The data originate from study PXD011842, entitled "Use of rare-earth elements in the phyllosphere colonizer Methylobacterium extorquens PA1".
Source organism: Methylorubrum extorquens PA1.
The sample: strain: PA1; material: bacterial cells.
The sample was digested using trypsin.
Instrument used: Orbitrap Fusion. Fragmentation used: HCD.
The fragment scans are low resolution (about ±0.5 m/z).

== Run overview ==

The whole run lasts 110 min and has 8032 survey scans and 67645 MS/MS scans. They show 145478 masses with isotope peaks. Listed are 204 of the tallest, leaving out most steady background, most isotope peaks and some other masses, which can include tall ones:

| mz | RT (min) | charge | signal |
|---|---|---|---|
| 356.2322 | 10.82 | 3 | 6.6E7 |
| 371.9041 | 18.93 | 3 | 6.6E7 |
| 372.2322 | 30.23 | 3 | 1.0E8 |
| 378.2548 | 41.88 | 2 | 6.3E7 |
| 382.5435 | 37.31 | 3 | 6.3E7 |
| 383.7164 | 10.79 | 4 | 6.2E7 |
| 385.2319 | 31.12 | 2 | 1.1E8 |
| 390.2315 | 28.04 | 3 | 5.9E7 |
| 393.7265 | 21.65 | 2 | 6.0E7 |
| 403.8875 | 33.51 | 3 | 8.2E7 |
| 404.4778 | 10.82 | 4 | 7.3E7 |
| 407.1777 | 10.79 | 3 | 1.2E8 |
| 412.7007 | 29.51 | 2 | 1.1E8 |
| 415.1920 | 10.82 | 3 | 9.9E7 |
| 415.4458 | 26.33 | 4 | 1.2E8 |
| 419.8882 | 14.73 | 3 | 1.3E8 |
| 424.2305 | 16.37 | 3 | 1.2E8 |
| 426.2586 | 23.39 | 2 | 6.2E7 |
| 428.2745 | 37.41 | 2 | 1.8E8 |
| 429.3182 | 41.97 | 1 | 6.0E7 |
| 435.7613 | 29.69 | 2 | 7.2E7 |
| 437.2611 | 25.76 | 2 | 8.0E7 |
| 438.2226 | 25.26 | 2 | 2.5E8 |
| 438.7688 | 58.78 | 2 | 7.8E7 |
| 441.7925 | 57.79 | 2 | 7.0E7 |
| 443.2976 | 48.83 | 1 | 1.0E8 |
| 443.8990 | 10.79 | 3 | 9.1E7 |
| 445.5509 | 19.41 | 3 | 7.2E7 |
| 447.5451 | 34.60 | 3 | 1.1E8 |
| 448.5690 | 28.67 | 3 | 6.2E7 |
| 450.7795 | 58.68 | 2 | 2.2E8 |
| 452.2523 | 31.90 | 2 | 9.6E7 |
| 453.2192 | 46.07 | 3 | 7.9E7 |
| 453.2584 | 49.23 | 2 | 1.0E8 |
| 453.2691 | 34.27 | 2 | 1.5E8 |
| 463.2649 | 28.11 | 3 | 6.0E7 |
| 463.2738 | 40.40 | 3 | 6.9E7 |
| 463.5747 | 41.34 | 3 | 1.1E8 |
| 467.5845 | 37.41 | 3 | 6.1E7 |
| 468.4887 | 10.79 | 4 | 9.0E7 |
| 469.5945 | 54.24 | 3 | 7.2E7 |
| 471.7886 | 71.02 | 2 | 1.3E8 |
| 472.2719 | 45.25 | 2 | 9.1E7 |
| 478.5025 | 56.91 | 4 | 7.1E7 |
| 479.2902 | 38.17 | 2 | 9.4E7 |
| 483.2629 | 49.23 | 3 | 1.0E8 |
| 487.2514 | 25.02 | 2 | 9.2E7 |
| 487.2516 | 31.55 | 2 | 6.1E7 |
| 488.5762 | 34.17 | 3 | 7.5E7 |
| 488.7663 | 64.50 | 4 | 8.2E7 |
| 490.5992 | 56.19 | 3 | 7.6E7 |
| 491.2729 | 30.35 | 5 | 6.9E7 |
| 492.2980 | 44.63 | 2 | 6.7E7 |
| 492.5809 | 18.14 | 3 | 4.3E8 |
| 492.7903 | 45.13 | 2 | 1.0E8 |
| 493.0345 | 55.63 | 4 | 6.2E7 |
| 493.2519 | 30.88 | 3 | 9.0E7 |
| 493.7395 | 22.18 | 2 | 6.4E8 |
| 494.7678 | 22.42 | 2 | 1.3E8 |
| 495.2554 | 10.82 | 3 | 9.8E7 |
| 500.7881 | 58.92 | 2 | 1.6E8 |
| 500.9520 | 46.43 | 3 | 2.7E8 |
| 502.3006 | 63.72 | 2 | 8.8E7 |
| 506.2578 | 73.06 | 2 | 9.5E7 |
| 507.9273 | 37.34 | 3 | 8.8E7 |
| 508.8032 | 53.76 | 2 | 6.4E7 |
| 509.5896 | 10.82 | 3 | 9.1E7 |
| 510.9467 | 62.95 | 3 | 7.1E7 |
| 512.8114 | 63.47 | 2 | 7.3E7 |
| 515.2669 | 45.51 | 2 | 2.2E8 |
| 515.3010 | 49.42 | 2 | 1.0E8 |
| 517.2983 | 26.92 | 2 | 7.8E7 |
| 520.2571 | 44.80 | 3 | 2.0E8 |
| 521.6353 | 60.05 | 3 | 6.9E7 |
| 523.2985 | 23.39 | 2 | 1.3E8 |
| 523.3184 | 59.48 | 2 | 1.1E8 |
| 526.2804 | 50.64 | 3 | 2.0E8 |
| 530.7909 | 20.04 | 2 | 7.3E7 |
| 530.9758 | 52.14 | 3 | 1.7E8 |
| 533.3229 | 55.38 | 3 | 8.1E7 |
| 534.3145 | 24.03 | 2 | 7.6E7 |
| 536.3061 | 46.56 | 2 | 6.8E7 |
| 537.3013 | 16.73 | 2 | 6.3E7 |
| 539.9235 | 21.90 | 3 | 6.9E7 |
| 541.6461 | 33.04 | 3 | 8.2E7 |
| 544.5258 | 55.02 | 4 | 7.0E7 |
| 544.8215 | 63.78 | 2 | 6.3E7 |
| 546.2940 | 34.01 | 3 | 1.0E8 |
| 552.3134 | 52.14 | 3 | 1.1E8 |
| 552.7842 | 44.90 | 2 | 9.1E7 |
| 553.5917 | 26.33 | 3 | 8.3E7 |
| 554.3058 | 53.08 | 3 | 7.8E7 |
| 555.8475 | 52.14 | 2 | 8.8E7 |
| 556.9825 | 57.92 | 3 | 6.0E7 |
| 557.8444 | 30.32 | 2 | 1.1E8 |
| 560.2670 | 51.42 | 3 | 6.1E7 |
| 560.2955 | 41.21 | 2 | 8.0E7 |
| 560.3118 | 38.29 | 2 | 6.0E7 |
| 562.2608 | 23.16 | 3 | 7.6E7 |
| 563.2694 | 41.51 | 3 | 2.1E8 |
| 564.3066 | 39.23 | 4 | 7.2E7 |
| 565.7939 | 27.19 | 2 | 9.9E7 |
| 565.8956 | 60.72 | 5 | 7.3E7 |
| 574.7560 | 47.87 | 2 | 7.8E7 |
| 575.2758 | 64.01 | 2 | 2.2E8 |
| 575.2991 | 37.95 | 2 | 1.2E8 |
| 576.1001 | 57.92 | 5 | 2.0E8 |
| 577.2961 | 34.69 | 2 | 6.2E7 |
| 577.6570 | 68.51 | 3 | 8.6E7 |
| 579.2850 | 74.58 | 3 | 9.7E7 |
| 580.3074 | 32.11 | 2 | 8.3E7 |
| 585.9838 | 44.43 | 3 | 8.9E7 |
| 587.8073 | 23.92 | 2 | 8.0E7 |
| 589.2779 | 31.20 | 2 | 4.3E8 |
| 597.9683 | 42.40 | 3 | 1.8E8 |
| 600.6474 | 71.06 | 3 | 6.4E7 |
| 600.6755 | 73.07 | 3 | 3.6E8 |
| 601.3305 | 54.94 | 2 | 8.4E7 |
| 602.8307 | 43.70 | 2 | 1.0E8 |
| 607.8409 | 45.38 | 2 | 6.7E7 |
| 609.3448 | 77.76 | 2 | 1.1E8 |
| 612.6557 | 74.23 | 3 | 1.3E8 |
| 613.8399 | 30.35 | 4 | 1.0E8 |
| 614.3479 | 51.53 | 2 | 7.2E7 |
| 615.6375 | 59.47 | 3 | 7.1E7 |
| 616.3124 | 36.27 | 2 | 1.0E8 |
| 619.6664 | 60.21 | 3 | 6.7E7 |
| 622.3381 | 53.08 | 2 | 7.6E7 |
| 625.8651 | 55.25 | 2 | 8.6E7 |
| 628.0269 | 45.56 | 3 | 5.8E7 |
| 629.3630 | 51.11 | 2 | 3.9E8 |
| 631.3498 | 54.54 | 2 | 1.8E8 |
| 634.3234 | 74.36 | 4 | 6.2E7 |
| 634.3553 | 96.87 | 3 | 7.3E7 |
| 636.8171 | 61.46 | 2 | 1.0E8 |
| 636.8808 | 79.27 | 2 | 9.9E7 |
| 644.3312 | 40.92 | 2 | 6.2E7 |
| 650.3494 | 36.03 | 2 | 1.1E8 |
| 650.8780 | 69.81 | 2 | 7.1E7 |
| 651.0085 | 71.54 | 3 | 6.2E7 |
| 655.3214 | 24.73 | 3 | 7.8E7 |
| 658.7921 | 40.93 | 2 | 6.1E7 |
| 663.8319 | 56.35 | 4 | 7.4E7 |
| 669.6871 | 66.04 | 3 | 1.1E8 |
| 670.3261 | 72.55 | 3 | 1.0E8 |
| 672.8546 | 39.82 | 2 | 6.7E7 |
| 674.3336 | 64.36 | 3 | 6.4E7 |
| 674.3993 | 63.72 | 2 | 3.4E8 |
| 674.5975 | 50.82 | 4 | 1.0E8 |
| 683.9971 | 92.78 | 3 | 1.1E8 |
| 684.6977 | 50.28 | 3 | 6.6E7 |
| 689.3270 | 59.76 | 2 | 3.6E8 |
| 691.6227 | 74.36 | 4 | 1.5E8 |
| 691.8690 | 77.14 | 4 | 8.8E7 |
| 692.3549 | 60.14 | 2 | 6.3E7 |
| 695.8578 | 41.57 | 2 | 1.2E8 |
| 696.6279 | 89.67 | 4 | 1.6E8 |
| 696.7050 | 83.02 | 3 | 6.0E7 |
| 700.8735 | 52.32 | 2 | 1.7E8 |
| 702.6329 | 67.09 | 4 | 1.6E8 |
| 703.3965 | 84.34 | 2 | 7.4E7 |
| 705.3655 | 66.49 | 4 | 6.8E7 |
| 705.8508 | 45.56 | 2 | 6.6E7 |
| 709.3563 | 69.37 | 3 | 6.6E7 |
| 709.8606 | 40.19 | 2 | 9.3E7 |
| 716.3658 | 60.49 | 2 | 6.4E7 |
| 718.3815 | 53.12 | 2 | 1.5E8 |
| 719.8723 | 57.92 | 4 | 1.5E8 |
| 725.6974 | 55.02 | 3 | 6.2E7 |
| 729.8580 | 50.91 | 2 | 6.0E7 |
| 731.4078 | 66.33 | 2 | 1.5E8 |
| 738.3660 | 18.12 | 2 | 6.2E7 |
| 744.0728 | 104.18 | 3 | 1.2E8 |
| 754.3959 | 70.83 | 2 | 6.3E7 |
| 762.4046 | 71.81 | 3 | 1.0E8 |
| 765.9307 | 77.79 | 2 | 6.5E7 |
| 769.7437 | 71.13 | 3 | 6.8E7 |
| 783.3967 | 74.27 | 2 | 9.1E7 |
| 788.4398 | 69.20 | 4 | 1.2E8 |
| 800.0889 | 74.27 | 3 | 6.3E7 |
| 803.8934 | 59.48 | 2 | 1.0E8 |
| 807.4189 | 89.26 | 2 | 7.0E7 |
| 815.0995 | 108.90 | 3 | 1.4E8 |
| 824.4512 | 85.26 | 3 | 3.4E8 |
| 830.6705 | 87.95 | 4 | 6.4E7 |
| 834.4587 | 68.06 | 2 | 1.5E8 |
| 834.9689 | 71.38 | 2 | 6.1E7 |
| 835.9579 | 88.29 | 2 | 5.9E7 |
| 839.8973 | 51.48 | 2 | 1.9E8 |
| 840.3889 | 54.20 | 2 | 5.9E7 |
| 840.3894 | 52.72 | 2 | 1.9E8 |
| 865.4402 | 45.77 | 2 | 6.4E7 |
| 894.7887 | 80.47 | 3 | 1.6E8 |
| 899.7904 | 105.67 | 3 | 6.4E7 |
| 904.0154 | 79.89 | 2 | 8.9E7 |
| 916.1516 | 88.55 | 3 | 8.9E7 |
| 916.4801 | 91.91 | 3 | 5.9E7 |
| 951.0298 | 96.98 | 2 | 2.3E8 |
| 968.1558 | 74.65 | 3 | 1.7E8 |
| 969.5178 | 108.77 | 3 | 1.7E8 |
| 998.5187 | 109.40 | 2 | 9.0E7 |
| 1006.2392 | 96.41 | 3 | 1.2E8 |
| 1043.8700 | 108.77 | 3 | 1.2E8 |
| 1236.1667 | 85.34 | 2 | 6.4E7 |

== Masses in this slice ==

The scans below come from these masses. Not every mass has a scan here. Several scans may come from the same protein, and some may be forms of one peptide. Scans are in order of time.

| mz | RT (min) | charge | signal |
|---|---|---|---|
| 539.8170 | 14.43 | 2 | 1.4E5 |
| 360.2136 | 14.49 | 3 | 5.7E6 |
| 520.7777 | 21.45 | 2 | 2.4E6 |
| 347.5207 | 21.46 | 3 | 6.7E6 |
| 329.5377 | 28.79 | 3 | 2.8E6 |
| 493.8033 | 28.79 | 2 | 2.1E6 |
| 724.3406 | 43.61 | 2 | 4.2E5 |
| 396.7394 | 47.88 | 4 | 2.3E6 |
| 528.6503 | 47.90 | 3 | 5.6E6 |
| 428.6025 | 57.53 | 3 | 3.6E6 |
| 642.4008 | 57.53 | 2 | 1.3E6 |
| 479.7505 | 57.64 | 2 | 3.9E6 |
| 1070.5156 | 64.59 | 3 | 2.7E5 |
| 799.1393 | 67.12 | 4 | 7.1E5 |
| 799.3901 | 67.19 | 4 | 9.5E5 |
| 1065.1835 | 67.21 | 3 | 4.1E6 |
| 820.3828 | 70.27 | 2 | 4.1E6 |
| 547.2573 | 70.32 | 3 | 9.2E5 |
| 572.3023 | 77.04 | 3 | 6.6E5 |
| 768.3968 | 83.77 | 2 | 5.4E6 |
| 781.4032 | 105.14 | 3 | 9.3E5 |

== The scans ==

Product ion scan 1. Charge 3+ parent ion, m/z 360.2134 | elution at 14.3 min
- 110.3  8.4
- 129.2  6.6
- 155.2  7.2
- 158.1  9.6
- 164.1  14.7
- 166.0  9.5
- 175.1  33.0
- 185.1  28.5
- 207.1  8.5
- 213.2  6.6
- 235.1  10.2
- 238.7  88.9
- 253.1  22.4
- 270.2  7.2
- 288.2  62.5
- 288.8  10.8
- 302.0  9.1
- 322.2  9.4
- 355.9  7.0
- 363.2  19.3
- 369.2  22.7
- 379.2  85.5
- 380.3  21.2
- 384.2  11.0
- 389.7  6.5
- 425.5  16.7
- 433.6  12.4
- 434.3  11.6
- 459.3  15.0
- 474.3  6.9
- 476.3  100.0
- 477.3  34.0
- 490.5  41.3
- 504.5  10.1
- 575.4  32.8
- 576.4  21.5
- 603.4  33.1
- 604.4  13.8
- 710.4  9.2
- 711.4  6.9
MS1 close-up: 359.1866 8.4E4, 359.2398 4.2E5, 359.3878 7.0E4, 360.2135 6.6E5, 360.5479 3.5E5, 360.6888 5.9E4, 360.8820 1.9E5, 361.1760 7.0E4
Potential peptides:
- VIRPHPGFR, probability 99%
From: Cobaltochelatase subunit CobS (cobS, A0A1S1NV46, Methylorubrum extorquens)
Assignments: 476.3 y4; 238.7 y4++; 379.2 y3; 490.5 y8++; 477.3 y4 iso1; 603.4 b5; 175.1 y1; 185.1 a2 or b3++; 369.2 b3; 380.3 y3 iso1; 604.4 b5 iso1; 433.6 y7++; 158.1 y1-NH3; 322.2 y2; 710.4 y6; 355.9 y6++; 213.2 b2

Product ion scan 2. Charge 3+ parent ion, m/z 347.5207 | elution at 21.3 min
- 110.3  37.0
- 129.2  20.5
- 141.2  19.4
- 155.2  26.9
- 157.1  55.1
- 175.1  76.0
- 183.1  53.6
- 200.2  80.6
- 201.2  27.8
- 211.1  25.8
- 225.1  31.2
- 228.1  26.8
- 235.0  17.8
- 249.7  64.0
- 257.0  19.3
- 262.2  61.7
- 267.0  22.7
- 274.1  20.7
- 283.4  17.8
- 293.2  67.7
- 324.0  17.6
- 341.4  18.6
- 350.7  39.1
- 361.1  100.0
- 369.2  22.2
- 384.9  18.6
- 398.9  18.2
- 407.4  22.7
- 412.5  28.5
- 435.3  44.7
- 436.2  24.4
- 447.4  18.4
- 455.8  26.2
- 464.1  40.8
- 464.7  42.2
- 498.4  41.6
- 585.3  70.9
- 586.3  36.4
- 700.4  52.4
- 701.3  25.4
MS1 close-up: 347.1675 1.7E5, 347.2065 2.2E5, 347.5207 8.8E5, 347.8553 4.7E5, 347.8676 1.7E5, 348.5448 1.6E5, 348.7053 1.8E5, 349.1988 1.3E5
Potential peptides:
- INLDSHVSR, probability 99%
From: Cobaltochelatase subunit CobS (cobS, A0A1S1NV46, Methylorubrum extorquens)
Assignments: 361.1 y3; 200.2 a2; 175.1 y1; 585.3 y5; 293.2 y5++; 249.7 y4++; 262.2 y2; 157.1 y1-H2O; 700.4 y6; 464.7 y8++; 498.4 y4; 350.7 y6++; 586.3 y5 iso1; 228.1 b2; 211.1 b2-NH3; 701.3 y6 iso1; 407.4 y7++

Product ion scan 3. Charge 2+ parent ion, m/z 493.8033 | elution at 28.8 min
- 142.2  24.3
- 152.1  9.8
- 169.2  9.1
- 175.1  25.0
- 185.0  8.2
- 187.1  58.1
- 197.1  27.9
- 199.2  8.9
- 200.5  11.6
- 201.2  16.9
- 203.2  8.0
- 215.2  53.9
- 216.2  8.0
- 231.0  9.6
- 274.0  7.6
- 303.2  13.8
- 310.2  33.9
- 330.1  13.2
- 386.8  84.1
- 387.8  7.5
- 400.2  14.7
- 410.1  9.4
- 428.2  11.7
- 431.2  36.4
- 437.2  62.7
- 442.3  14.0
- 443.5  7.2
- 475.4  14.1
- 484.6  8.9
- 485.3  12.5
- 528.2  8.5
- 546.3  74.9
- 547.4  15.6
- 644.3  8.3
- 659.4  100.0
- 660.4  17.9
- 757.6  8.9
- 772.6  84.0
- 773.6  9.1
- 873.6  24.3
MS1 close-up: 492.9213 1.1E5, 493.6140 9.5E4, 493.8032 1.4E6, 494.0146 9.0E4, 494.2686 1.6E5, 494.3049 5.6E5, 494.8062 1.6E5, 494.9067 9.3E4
Potential peptides:
- LTLLDQKR, probability 99%
From: Cobaltochelatase subunit CobS (cobS, A0A1S1NV46, Methylorubrum extorquens)
Assignments: 659.4 y5; 386.8 y6++; 772.6 y6; 546.3 y4; 437.2 y7++; 187.1 a2; 215.2 b2; 431.2 y3; 197.1 b2-H2O; 175.1 y1; 873.6 y7; 660.4 y5 iso1; 547.4 y4 iso1; 303.2 y2; 330.1 y5++; 773.6 y6 iso1; 274.0 y4++

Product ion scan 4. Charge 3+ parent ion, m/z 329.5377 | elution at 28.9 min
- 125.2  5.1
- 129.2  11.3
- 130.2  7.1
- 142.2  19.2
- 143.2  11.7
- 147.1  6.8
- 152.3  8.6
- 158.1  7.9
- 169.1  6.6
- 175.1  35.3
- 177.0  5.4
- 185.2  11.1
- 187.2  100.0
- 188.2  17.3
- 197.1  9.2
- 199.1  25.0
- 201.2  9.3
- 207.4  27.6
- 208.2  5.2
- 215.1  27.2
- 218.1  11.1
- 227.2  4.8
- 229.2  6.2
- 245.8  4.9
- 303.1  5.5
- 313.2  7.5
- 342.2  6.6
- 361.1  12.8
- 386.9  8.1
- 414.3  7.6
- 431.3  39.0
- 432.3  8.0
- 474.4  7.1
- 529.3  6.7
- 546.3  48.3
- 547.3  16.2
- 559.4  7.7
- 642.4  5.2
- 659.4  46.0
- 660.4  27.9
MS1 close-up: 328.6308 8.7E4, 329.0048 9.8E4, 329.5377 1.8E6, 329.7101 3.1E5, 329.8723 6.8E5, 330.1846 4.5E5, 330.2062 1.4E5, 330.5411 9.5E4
Same neutral mass as scan 3, at another charge and at about the same time. The peaks in common include that scan's b2, y1, y2, y3, y4, y5 and y6++.
Potential peptides:
- LTLLDQKR, probability 99%
From: Cobaltochelatase subunit CobS (cobS, A0A1S1NV46, Methylorubrum extorquens)
Assignments: 187.2 a2; 546.3 y4; 659.4 y5; 431.3 y3; 175.1 y1; 215.1 b2; 547.3 y4 iso1; 197.1 b2-H2O; 152.3 y2++; 386.9 y6++; 432.3 y3 iso1; 158.1 y1-NH3; 414.3 y3-NH3; 303.1 y2; 642.4 y5-NH3

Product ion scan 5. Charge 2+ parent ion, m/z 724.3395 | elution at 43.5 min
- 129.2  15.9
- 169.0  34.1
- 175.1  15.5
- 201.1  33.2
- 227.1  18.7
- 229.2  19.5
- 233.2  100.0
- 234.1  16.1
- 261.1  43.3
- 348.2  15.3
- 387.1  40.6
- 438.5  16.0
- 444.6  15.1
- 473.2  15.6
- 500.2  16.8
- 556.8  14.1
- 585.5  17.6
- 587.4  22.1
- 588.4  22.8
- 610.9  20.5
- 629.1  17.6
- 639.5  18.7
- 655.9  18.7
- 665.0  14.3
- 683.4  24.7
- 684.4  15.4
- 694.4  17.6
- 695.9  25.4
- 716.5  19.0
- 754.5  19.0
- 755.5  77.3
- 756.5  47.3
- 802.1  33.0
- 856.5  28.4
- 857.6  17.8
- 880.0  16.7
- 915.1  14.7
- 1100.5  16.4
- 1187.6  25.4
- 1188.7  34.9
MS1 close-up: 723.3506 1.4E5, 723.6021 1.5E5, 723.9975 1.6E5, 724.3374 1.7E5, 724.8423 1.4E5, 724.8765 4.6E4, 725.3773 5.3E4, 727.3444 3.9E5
Potential peptides:
- M(ox)LSDETPASLPDR, probability 99%
From: Cobaltochelatase subunit CobS (cobS, A0A1S1NV46, Methylorubrum extorquens)
Assignments: 233.2 a2; 755.5 y7; 756.5 y7 iso1; 261.1 b2; 387.1 y3; 856.5 y8; 1187.6 y11; 587.4 y5; 857.6 y8 iso1; 585.5 y11-H2O++; 500.2 y4; 1100.5 y10; 175.1 y1; 348.2 b3

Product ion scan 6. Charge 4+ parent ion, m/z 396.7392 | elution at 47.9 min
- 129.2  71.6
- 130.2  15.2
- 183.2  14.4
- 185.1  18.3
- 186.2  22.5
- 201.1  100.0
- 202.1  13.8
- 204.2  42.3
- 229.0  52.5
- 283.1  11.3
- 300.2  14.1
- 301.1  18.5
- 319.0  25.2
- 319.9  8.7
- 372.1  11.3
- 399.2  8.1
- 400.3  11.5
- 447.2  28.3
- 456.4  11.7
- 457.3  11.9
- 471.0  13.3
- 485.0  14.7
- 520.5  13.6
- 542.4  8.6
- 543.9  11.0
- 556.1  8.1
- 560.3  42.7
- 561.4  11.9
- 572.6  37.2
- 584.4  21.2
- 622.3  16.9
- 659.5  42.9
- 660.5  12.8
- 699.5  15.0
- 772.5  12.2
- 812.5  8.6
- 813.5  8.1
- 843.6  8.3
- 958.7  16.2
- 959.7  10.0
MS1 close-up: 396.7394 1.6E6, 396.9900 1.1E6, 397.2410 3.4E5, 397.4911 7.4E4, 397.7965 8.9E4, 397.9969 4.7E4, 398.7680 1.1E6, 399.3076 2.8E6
Potential peptides:
- IDLVGKDAIVLKDGK, probability 99%
From: Cobaltochelatase subunit CobS (cobS, A0A1S1NV46, Methylorubrum extorquens)
Assignments: 201.1 a2; 129.2 y1-H2O; 229.0 b2; 659.5 y6; 560.3 y5; 204.2 y2; 572.6 y11++; 447.2 y4; 319.0 y3; 186.2 y2-H2O; 301.1 y3-H2O; 622.3 y12++; 958.7 y9; 471.0 y9-H2O++; 660.5 y6 iso1; 772.5 y7; 561.4 y5 iso1; 543.9 y10++; 959.7 y9 iso1; 812.5 b8; 542.4 y5-H2O; 843.6 y8

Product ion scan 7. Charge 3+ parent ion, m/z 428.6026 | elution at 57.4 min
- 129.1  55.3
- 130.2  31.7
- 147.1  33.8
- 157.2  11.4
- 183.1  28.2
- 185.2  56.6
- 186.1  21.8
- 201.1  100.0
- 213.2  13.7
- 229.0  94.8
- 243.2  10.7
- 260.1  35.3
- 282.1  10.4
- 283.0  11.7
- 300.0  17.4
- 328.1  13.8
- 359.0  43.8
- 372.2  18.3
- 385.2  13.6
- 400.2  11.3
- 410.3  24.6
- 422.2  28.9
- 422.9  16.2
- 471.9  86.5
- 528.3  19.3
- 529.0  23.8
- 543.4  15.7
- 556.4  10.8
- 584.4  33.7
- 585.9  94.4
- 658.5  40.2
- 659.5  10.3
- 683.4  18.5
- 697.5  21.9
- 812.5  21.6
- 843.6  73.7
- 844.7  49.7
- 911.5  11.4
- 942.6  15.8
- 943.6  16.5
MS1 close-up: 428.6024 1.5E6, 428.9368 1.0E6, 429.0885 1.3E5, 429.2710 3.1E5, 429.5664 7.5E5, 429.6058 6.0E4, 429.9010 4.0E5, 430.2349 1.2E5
Against scan 6, the neutral mass is about 300.14 Da lighter. Recurring here: scan 6's b2 and b8. Shifted by that mass: that scan's y4 to 147.1 (y1 here), y5 to 260.1 (y2 here), y6 to 359.0 (y3 here), y8 to 543.4 (y5 here), y9 to 658.5 (y6 here).
Potential peptides:
- IDLVGKDAIVLK, probability 99%
From: Cobaltochelatase subunit CobS (cobS, A0A1S1NV46, Methylorubrum extorquens)
Assignments: 201.1 a2; 229.0 b2; 585.9 y11++; 471.9 y9++; 843.6 y8; 129.1 y1-H2O; 844.7 y8 iso1; 359.0 y3; 658.5 y6; 260.1 y2; 147.1 y1; 422.2 y8++; 812.5 b8; 528.3 y10++; 942.6 y9; 543.4 y5; 243.2 y2-NH3; 282.1 y8+++; 659.5 y6 iso1

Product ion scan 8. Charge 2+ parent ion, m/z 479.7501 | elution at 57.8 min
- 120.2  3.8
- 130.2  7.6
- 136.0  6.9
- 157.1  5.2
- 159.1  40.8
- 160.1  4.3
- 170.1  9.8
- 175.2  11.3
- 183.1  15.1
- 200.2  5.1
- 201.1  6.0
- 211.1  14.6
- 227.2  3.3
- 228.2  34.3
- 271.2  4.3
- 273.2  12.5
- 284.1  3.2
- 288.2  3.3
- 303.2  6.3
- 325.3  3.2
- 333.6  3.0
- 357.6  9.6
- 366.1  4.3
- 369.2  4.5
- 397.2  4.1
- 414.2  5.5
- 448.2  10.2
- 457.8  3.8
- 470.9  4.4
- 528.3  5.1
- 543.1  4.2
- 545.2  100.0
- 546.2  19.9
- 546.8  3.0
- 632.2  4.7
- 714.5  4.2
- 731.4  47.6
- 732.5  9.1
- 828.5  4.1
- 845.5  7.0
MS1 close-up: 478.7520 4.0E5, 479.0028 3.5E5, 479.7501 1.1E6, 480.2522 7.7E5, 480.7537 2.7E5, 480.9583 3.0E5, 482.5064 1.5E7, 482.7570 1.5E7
Potential peptides:
- LNWPC(cam)IR, probability 99%
From: Cobaltochelatase subunit CobS (cobS, A0A1S1NV46, Methylorubrum extorquens)
Assignments: 545.2 y4; 731.4 y5; 159.1 imm W; 228.2 b2; 546.2 y4 iso1; 211.1 b2-NH3; 273.2 y4++; 175.2 y1; 448.2 y3; 732.5 y5 iso1; 845.5 y6; 414.2 b3; 157.1 y1-H2O; 528.3 y4-NH3; 200.2 a2; 470.9 parent-H2O++; 271.2 y2-NH3; 714.5 y5-NH3; 397.2 b3-NH3; 288.2 y2

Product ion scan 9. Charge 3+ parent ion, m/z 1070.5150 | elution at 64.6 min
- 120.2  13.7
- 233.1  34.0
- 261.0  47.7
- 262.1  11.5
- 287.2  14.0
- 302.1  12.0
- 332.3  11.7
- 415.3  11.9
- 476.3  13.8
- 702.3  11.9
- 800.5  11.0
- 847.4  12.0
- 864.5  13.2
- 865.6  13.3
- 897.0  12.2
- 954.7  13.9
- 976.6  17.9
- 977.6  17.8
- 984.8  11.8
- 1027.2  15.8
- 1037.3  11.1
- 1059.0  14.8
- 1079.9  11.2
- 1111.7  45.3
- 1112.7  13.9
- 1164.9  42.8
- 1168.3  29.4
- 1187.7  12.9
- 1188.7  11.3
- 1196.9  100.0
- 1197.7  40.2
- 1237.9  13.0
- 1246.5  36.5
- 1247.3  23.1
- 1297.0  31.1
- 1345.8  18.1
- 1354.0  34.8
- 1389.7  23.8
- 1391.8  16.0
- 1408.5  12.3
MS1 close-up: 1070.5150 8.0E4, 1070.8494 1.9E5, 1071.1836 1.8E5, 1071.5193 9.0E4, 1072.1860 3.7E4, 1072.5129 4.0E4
Potential peptides:
- LFATANTVGLGDTSGLYHGTQQINQGQM(ox)DR, probability 90%
From: Cobaltochelatase subunit CobS (cobS, A0A1S1NV46, Methylorubrum extorquens)
Assignments: 1196.9 y22++; 261.0 b2; 1111.7 y20++; 1164.9 b23-H2O++; 1246.5 y23++; 1354.0 y25++; 233.1 a2; 1297.0 y24++; 1168.3 y21++; 1391.8 y12; 120.2 imm F; 864.5 y7; 1187.7 y22-H2O++; 847.4 y7-NH3; 415.3 b4-H2O; 702.3 b7-NH3; 332.3 b3; 800.5 b8-H2O

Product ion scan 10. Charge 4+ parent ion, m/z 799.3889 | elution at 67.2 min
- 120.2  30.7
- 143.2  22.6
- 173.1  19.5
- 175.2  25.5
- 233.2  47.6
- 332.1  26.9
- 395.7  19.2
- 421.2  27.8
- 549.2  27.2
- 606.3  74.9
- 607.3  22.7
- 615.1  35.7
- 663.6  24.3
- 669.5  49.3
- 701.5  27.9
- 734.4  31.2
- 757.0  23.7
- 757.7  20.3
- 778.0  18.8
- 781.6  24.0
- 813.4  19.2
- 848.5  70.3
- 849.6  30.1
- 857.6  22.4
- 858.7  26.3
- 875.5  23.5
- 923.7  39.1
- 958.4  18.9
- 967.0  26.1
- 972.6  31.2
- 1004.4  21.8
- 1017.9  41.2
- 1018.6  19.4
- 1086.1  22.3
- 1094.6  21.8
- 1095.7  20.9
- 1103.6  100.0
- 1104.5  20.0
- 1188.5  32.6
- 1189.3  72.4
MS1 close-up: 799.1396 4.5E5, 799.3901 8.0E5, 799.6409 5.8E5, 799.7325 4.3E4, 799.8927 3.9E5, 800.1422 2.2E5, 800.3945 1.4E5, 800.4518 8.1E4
Potential peptides:
- LFATANTVGLGDTSGLYHGTQQINQGQMDR selected as M+1, probability 90%
From: Cobaltochelatase subunit CobS (cobS, A0A1S1NV46, Methylorubrum extorquens)
Assignments: 1103.6 y20++; 606.3 y5; 848.5 y7; 233.2 a2; 1017.9 y18++; 923.7 y16++; 1188.5 y22++; 734.4 y6; 120.2 imm F; 849.6 y7 iso1; 701.5 b7-H2O; 421.2 y3; 549.2 y4; 332.1 b3; 967.0 y17++; 175.2 y1; 757.0 y13++; 875.5 b9; 607.3 y5 iso1; 1094.6 y20-H2O++; 958.4 y17-NH3++ or y17-H2O++

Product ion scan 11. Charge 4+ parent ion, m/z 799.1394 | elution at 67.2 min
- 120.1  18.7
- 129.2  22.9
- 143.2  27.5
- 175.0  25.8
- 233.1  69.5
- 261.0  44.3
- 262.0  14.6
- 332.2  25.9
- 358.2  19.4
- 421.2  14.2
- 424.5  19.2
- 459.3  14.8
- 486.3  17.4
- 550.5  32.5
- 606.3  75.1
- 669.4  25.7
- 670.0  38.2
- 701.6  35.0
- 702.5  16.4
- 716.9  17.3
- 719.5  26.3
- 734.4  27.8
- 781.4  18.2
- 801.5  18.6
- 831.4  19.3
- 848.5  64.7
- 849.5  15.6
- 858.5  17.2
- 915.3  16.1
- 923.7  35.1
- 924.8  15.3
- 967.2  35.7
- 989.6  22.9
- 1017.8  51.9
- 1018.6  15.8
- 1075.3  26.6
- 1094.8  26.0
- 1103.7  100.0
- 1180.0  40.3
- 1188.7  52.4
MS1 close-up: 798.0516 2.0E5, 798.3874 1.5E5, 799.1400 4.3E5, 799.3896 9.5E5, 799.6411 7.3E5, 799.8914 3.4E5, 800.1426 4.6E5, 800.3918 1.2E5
Against scan 9, the neutral mass is about 15.99 Da lighter. The peaks in common include that scan's b2 and b3. Moved by the same mass, divided by the ion's charge: scan 9's y7 to 848.5, y20++ to 1103.7, y22++ to 1188.7.
Potential peptides:
- LFATANTVGLGDTSGLYHGTQQINQGQMDR, probability 90%
From: Cobaltochelatase subunit CobS (cobS, A0A1S1NV46, Methylorubrum extorquens)
Assignments: 1103.7 y20++; 606.3 y5; 233.1 a2; 848.5 y7; 1188.7 y22++; 1017.8 y18++; 261.0 b2; 967.2 y17++; 923.7 y16++; 734.4 y6; 1075.3 y19++; 719.5 b7; 1094.8 y20-H2O++; 332.2 b3; 175.0 y1; 831.4 y7-NH3; 120.1 imm F; 801.5 b8-NH3; 486.3 b5-H2O; 858.5 b9-NH3; 849.5 y7 iso1; 421.2 y3

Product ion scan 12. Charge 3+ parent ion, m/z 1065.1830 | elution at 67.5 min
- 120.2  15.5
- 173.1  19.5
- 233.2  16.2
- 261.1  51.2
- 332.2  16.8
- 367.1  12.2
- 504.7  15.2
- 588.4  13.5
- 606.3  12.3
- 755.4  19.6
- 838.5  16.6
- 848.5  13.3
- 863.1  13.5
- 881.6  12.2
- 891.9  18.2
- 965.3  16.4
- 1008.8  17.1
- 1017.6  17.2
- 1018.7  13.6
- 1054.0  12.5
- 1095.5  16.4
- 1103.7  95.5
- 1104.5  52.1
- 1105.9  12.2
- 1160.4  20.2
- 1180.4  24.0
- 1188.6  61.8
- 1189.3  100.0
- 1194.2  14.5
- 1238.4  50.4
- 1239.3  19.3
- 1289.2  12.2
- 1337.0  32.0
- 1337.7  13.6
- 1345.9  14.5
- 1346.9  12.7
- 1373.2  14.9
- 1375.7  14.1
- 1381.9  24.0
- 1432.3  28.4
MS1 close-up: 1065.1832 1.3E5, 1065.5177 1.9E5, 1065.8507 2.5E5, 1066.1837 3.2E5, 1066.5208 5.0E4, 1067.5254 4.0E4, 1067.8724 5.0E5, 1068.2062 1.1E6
Same neutral mass as scan 11, in a different charge state and at about the same time. Recurring here: scan 11's b2, b3, y5, y7, y18++, y20++ and y22++.
Potential peptides:
- LFATANTVGLGDTSGLYHGTQQINQGQMDR, probability 90%
From: Cobaltochelatase subunit CobS (cobS, A0A1S1NV46, Methylorubrum extorquens)
Assignments: 1103.7 y20++; 1188.6 y22++; 261.1 b2; 1238.4 y23++; 1160.4 y21++ or b12; 1017.6 y18++; 332.2 b3; 838.5 y14++; 233.2 a2; 120.2 imm F; 1345.9 y25++; 1375.7 y12; 848.5 y7; 606.3 y5

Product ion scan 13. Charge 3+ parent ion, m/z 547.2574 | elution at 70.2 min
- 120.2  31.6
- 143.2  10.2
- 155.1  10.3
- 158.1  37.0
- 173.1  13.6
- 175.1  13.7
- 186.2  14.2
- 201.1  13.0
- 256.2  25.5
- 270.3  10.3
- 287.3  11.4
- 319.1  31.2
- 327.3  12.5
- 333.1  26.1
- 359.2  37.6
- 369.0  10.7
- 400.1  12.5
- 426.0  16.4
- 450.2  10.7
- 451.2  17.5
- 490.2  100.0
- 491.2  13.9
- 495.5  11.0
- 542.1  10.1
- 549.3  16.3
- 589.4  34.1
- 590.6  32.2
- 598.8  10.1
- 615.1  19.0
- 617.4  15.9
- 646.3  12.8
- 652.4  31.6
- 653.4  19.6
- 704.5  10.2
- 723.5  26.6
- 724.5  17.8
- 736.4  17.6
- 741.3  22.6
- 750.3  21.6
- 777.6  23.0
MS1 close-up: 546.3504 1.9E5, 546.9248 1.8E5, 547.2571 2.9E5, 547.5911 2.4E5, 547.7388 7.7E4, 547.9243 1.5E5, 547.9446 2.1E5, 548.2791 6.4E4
Potential peptides:
- NAFMNGDLSTVMSPR, probability 99%
From: Cobaltochelatase subunit CobS (cobS, A0A1S1NV46, Methylorubrum extorquens)
Assignments: 490.2 y4; 359.2 y3; 158.1 a2; 589.4 y5; 120.2 imm F; 333.1 b3; 750.3 b7; 186.2 b2; 491.2 y4 iso1; 175.1 y1

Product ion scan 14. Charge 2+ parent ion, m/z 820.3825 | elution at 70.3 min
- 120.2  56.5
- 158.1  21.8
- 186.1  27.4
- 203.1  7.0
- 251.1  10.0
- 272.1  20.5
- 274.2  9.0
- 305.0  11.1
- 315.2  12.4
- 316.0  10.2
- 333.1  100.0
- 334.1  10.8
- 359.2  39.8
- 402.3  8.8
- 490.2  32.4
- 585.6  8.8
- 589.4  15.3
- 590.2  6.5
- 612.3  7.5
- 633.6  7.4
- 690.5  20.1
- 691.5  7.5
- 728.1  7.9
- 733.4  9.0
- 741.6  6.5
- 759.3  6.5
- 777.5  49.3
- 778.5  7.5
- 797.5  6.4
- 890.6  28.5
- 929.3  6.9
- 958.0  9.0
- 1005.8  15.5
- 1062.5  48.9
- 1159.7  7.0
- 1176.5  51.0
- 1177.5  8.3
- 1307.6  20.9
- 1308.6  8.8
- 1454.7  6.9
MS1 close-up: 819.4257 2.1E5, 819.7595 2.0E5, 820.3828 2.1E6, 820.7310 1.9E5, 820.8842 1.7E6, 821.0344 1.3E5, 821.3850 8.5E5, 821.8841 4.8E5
The same neutral mass as scan 13, at another charge and at about the same time. The peaks in common include that scan's b2, b3, y3, y4 and y5.
Potential peptides:
- NAFMNGDLSTVMSPR, probability 99%
From: Cobaltochelatase subunit CobS (cobS, A0A1S1NV46, Methylorubrum extorquens)
Assignments: 333.1 b3; 120.2 imm F; 1176.5 y11; 777.5 y7; 1062.5 y10; 359.2 y3; 490.2 y4; 890.6 y8; 186.1 b2; 158.1 a2 or y1-NH3; 1307.6 y12; 272.1 y2; 690.5 y6; 589.4 y5; 315.2 b3-H2O; 305.0 a3; 1308.6 y12 iso1; 1177.5 y11 iso1; 728.1 y13++; 691.5 y6 iso1; 778.5 y7 iso1; 1159.7 y11-NH3; 1454.7 y13; 759.3 y7-H2O

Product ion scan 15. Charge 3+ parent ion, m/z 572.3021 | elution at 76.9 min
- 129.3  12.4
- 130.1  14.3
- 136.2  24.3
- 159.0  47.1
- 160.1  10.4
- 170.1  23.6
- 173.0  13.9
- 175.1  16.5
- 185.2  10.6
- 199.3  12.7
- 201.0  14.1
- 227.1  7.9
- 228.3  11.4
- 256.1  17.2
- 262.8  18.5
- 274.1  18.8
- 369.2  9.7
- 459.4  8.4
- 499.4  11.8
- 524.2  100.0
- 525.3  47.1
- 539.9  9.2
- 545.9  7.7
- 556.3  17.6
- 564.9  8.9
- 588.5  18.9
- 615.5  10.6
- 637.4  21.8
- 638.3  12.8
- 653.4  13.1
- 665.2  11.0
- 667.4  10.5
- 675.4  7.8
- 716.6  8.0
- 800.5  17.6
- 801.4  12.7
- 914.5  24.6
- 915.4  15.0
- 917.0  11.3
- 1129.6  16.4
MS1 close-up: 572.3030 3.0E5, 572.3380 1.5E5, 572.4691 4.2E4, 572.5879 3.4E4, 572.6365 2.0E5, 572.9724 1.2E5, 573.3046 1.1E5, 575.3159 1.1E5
Potential peptides:
- WSIVTTLNYLPHDR, probability 99%
From: Cobaltochelatase subunit CobS (cobS, A0A1S1NV46, Methylorubrum extorquens)
Assignments: 524.2 y4; 525.3 y4 iso1; 159.0 imm W; 914.5 y7; 136.2 imm Y; 637.4 y5; 274.1 b2; 262.8 y4++; 800.5 y6; 256.1 b2-H2O; 175.1 y1; 665.2 y11++; 615.5 y10++; 369.2 b3-H2O; 539.9 b9++; 564.9 y9++

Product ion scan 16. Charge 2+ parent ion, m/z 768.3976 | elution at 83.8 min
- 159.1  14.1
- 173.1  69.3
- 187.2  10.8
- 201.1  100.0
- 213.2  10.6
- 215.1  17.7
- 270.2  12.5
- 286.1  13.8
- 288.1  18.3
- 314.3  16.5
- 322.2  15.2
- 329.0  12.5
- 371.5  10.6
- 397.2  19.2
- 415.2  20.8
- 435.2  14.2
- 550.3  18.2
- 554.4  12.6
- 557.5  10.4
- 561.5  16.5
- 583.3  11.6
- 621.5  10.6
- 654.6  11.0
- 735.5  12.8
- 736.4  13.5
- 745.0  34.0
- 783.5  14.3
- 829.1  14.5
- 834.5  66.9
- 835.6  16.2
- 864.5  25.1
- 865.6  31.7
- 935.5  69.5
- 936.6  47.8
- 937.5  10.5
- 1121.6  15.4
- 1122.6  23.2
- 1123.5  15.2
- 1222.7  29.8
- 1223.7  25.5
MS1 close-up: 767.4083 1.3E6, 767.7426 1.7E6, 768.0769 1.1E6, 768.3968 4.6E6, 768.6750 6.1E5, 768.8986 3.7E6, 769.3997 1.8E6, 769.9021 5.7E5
Potential peptides:
- TVITWAENADIFR, probability 99%
From: Cobaltochelatase subunit CobS (cobS, A0A1S1NV46, Methylorubrum extorquens)
Assignments: 201.1 b2; 935.5 y8; 173.1 a2; 936.6 y8 iso1; 1222.7 y10; 1223.7 y10 iso1; 864.5 y7; 415.2 b4; 550.3 y4; 314.3 b3; 561.5 y9++; 1121.6 y9; 322.2 y2; 783.5 b7-H2O; 435.2 y3; 159.1 imm W; 735.5 y6; 583.3 b5-H2O; 621.5 y5

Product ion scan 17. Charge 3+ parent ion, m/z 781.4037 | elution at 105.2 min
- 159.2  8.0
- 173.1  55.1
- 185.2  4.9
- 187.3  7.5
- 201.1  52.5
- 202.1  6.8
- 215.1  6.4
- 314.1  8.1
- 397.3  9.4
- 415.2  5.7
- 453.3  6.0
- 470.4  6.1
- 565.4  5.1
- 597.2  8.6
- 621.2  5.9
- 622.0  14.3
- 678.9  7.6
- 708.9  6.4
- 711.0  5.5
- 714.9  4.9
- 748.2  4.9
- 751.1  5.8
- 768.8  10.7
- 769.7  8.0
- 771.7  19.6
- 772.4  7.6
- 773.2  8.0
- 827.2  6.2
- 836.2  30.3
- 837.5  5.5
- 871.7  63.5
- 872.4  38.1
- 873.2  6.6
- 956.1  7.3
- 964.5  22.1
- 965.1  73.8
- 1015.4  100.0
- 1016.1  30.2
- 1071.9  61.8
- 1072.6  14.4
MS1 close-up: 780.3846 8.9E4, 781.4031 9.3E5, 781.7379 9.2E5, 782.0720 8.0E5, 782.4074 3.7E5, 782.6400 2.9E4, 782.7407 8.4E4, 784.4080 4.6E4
Compared with scan 16, this peptide measures about 806.41 Da heavier. Shared peaks include scan 16's b2, b3 and b4.
Potential peptides:
- TVITWAENADIFRDIGFAFR, probability 99%
From: Cobaltochelatase subunit CobS (cobS, A0A1S1NV46, Methylorubrum extorquens)
Assignments: 1015.4 y17++; 871.7 y15++; 1071.9 y18++; 173.1 a2; 201.1 b2; 836.2 y14++; 964.5 y16++ or y8-NH3; 771.7 y13++; 397.3 b4-H2O; 597.2 y5; 314.1 b3; 159.2 imm W; 678.9 y11++; 621.2 y10++; 415.2 b4

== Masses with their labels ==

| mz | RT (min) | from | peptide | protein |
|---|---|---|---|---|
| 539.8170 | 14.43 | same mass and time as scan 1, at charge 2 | VIRPHPGFR | cobS |
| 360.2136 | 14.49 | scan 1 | VIRPHPGFR | cobS |
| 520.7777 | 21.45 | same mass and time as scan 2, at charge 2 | INLDSHVSR | cobS |
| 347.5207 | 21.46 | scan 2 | INLDSHVSR | cobS |
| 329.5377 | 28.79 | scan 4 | LTLLDQKR | cobS |
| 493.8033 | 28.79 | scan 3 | LTLLDQKR | cobS |
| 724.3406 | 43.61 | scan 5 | M(ox)LSDETPASLPDR | cobS |
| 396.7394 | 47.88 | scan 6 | IDLVGKDAIVLKDGK | cobS |
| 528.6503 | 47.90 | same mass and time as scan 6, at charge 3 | IDLVGKDAIVLKDGK | cobS |
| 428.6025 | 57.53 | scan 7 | IDLVGKDAIVLK | cobS |
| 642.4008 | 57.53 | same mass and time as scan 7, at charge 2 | IDLVGKDAIVLK | cobS |
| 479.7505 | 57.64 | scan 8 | LNWPC(cam)IR | cobS |
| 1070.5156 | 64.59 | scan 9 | LFATANTVGLGDTSGLYHGTQQINQGQM(ox)DR | cobS |
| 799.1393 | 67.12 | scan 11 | LFATANTVGLGDTSGLYHGTQQINQGQMDR | cobS |
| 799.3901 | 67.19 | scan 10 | LFATANTVGLGDTSGLYHGTQQINQGQMDR selected as M+1 | cobS |
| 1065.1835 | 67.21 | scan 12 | LFATANTVGLGDTSGLYHGTQQINQGQMDR | cobS |
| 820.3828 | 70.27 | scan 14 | NAFMNGDLSTVMSPR | cobS |
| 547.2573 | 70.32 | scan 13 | NAFMNGDLSTVMSPR | cobS |
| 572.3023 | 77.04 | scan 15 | WSIVTTLNYLPHDR | cobS |
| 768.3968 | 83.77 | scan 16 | TVITWAENADIFR | cobS |
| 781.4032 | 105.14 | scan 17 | TVITWAENADIFRDIGFAFR | cobS |

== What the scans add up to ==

- Scans 1, 2, 3, 4, 5, 6, 7, 8, 9, 10, 11, 12, 13, 14, 15, 16 and 17: 12 peptides of Cobaltochelatase subunit CobS (cobS, A0A1S1NV46, Methylorubrum extorquens). These scans cover residues 1-13, 87-117, 163-223 and 256-290 of its 327 residues.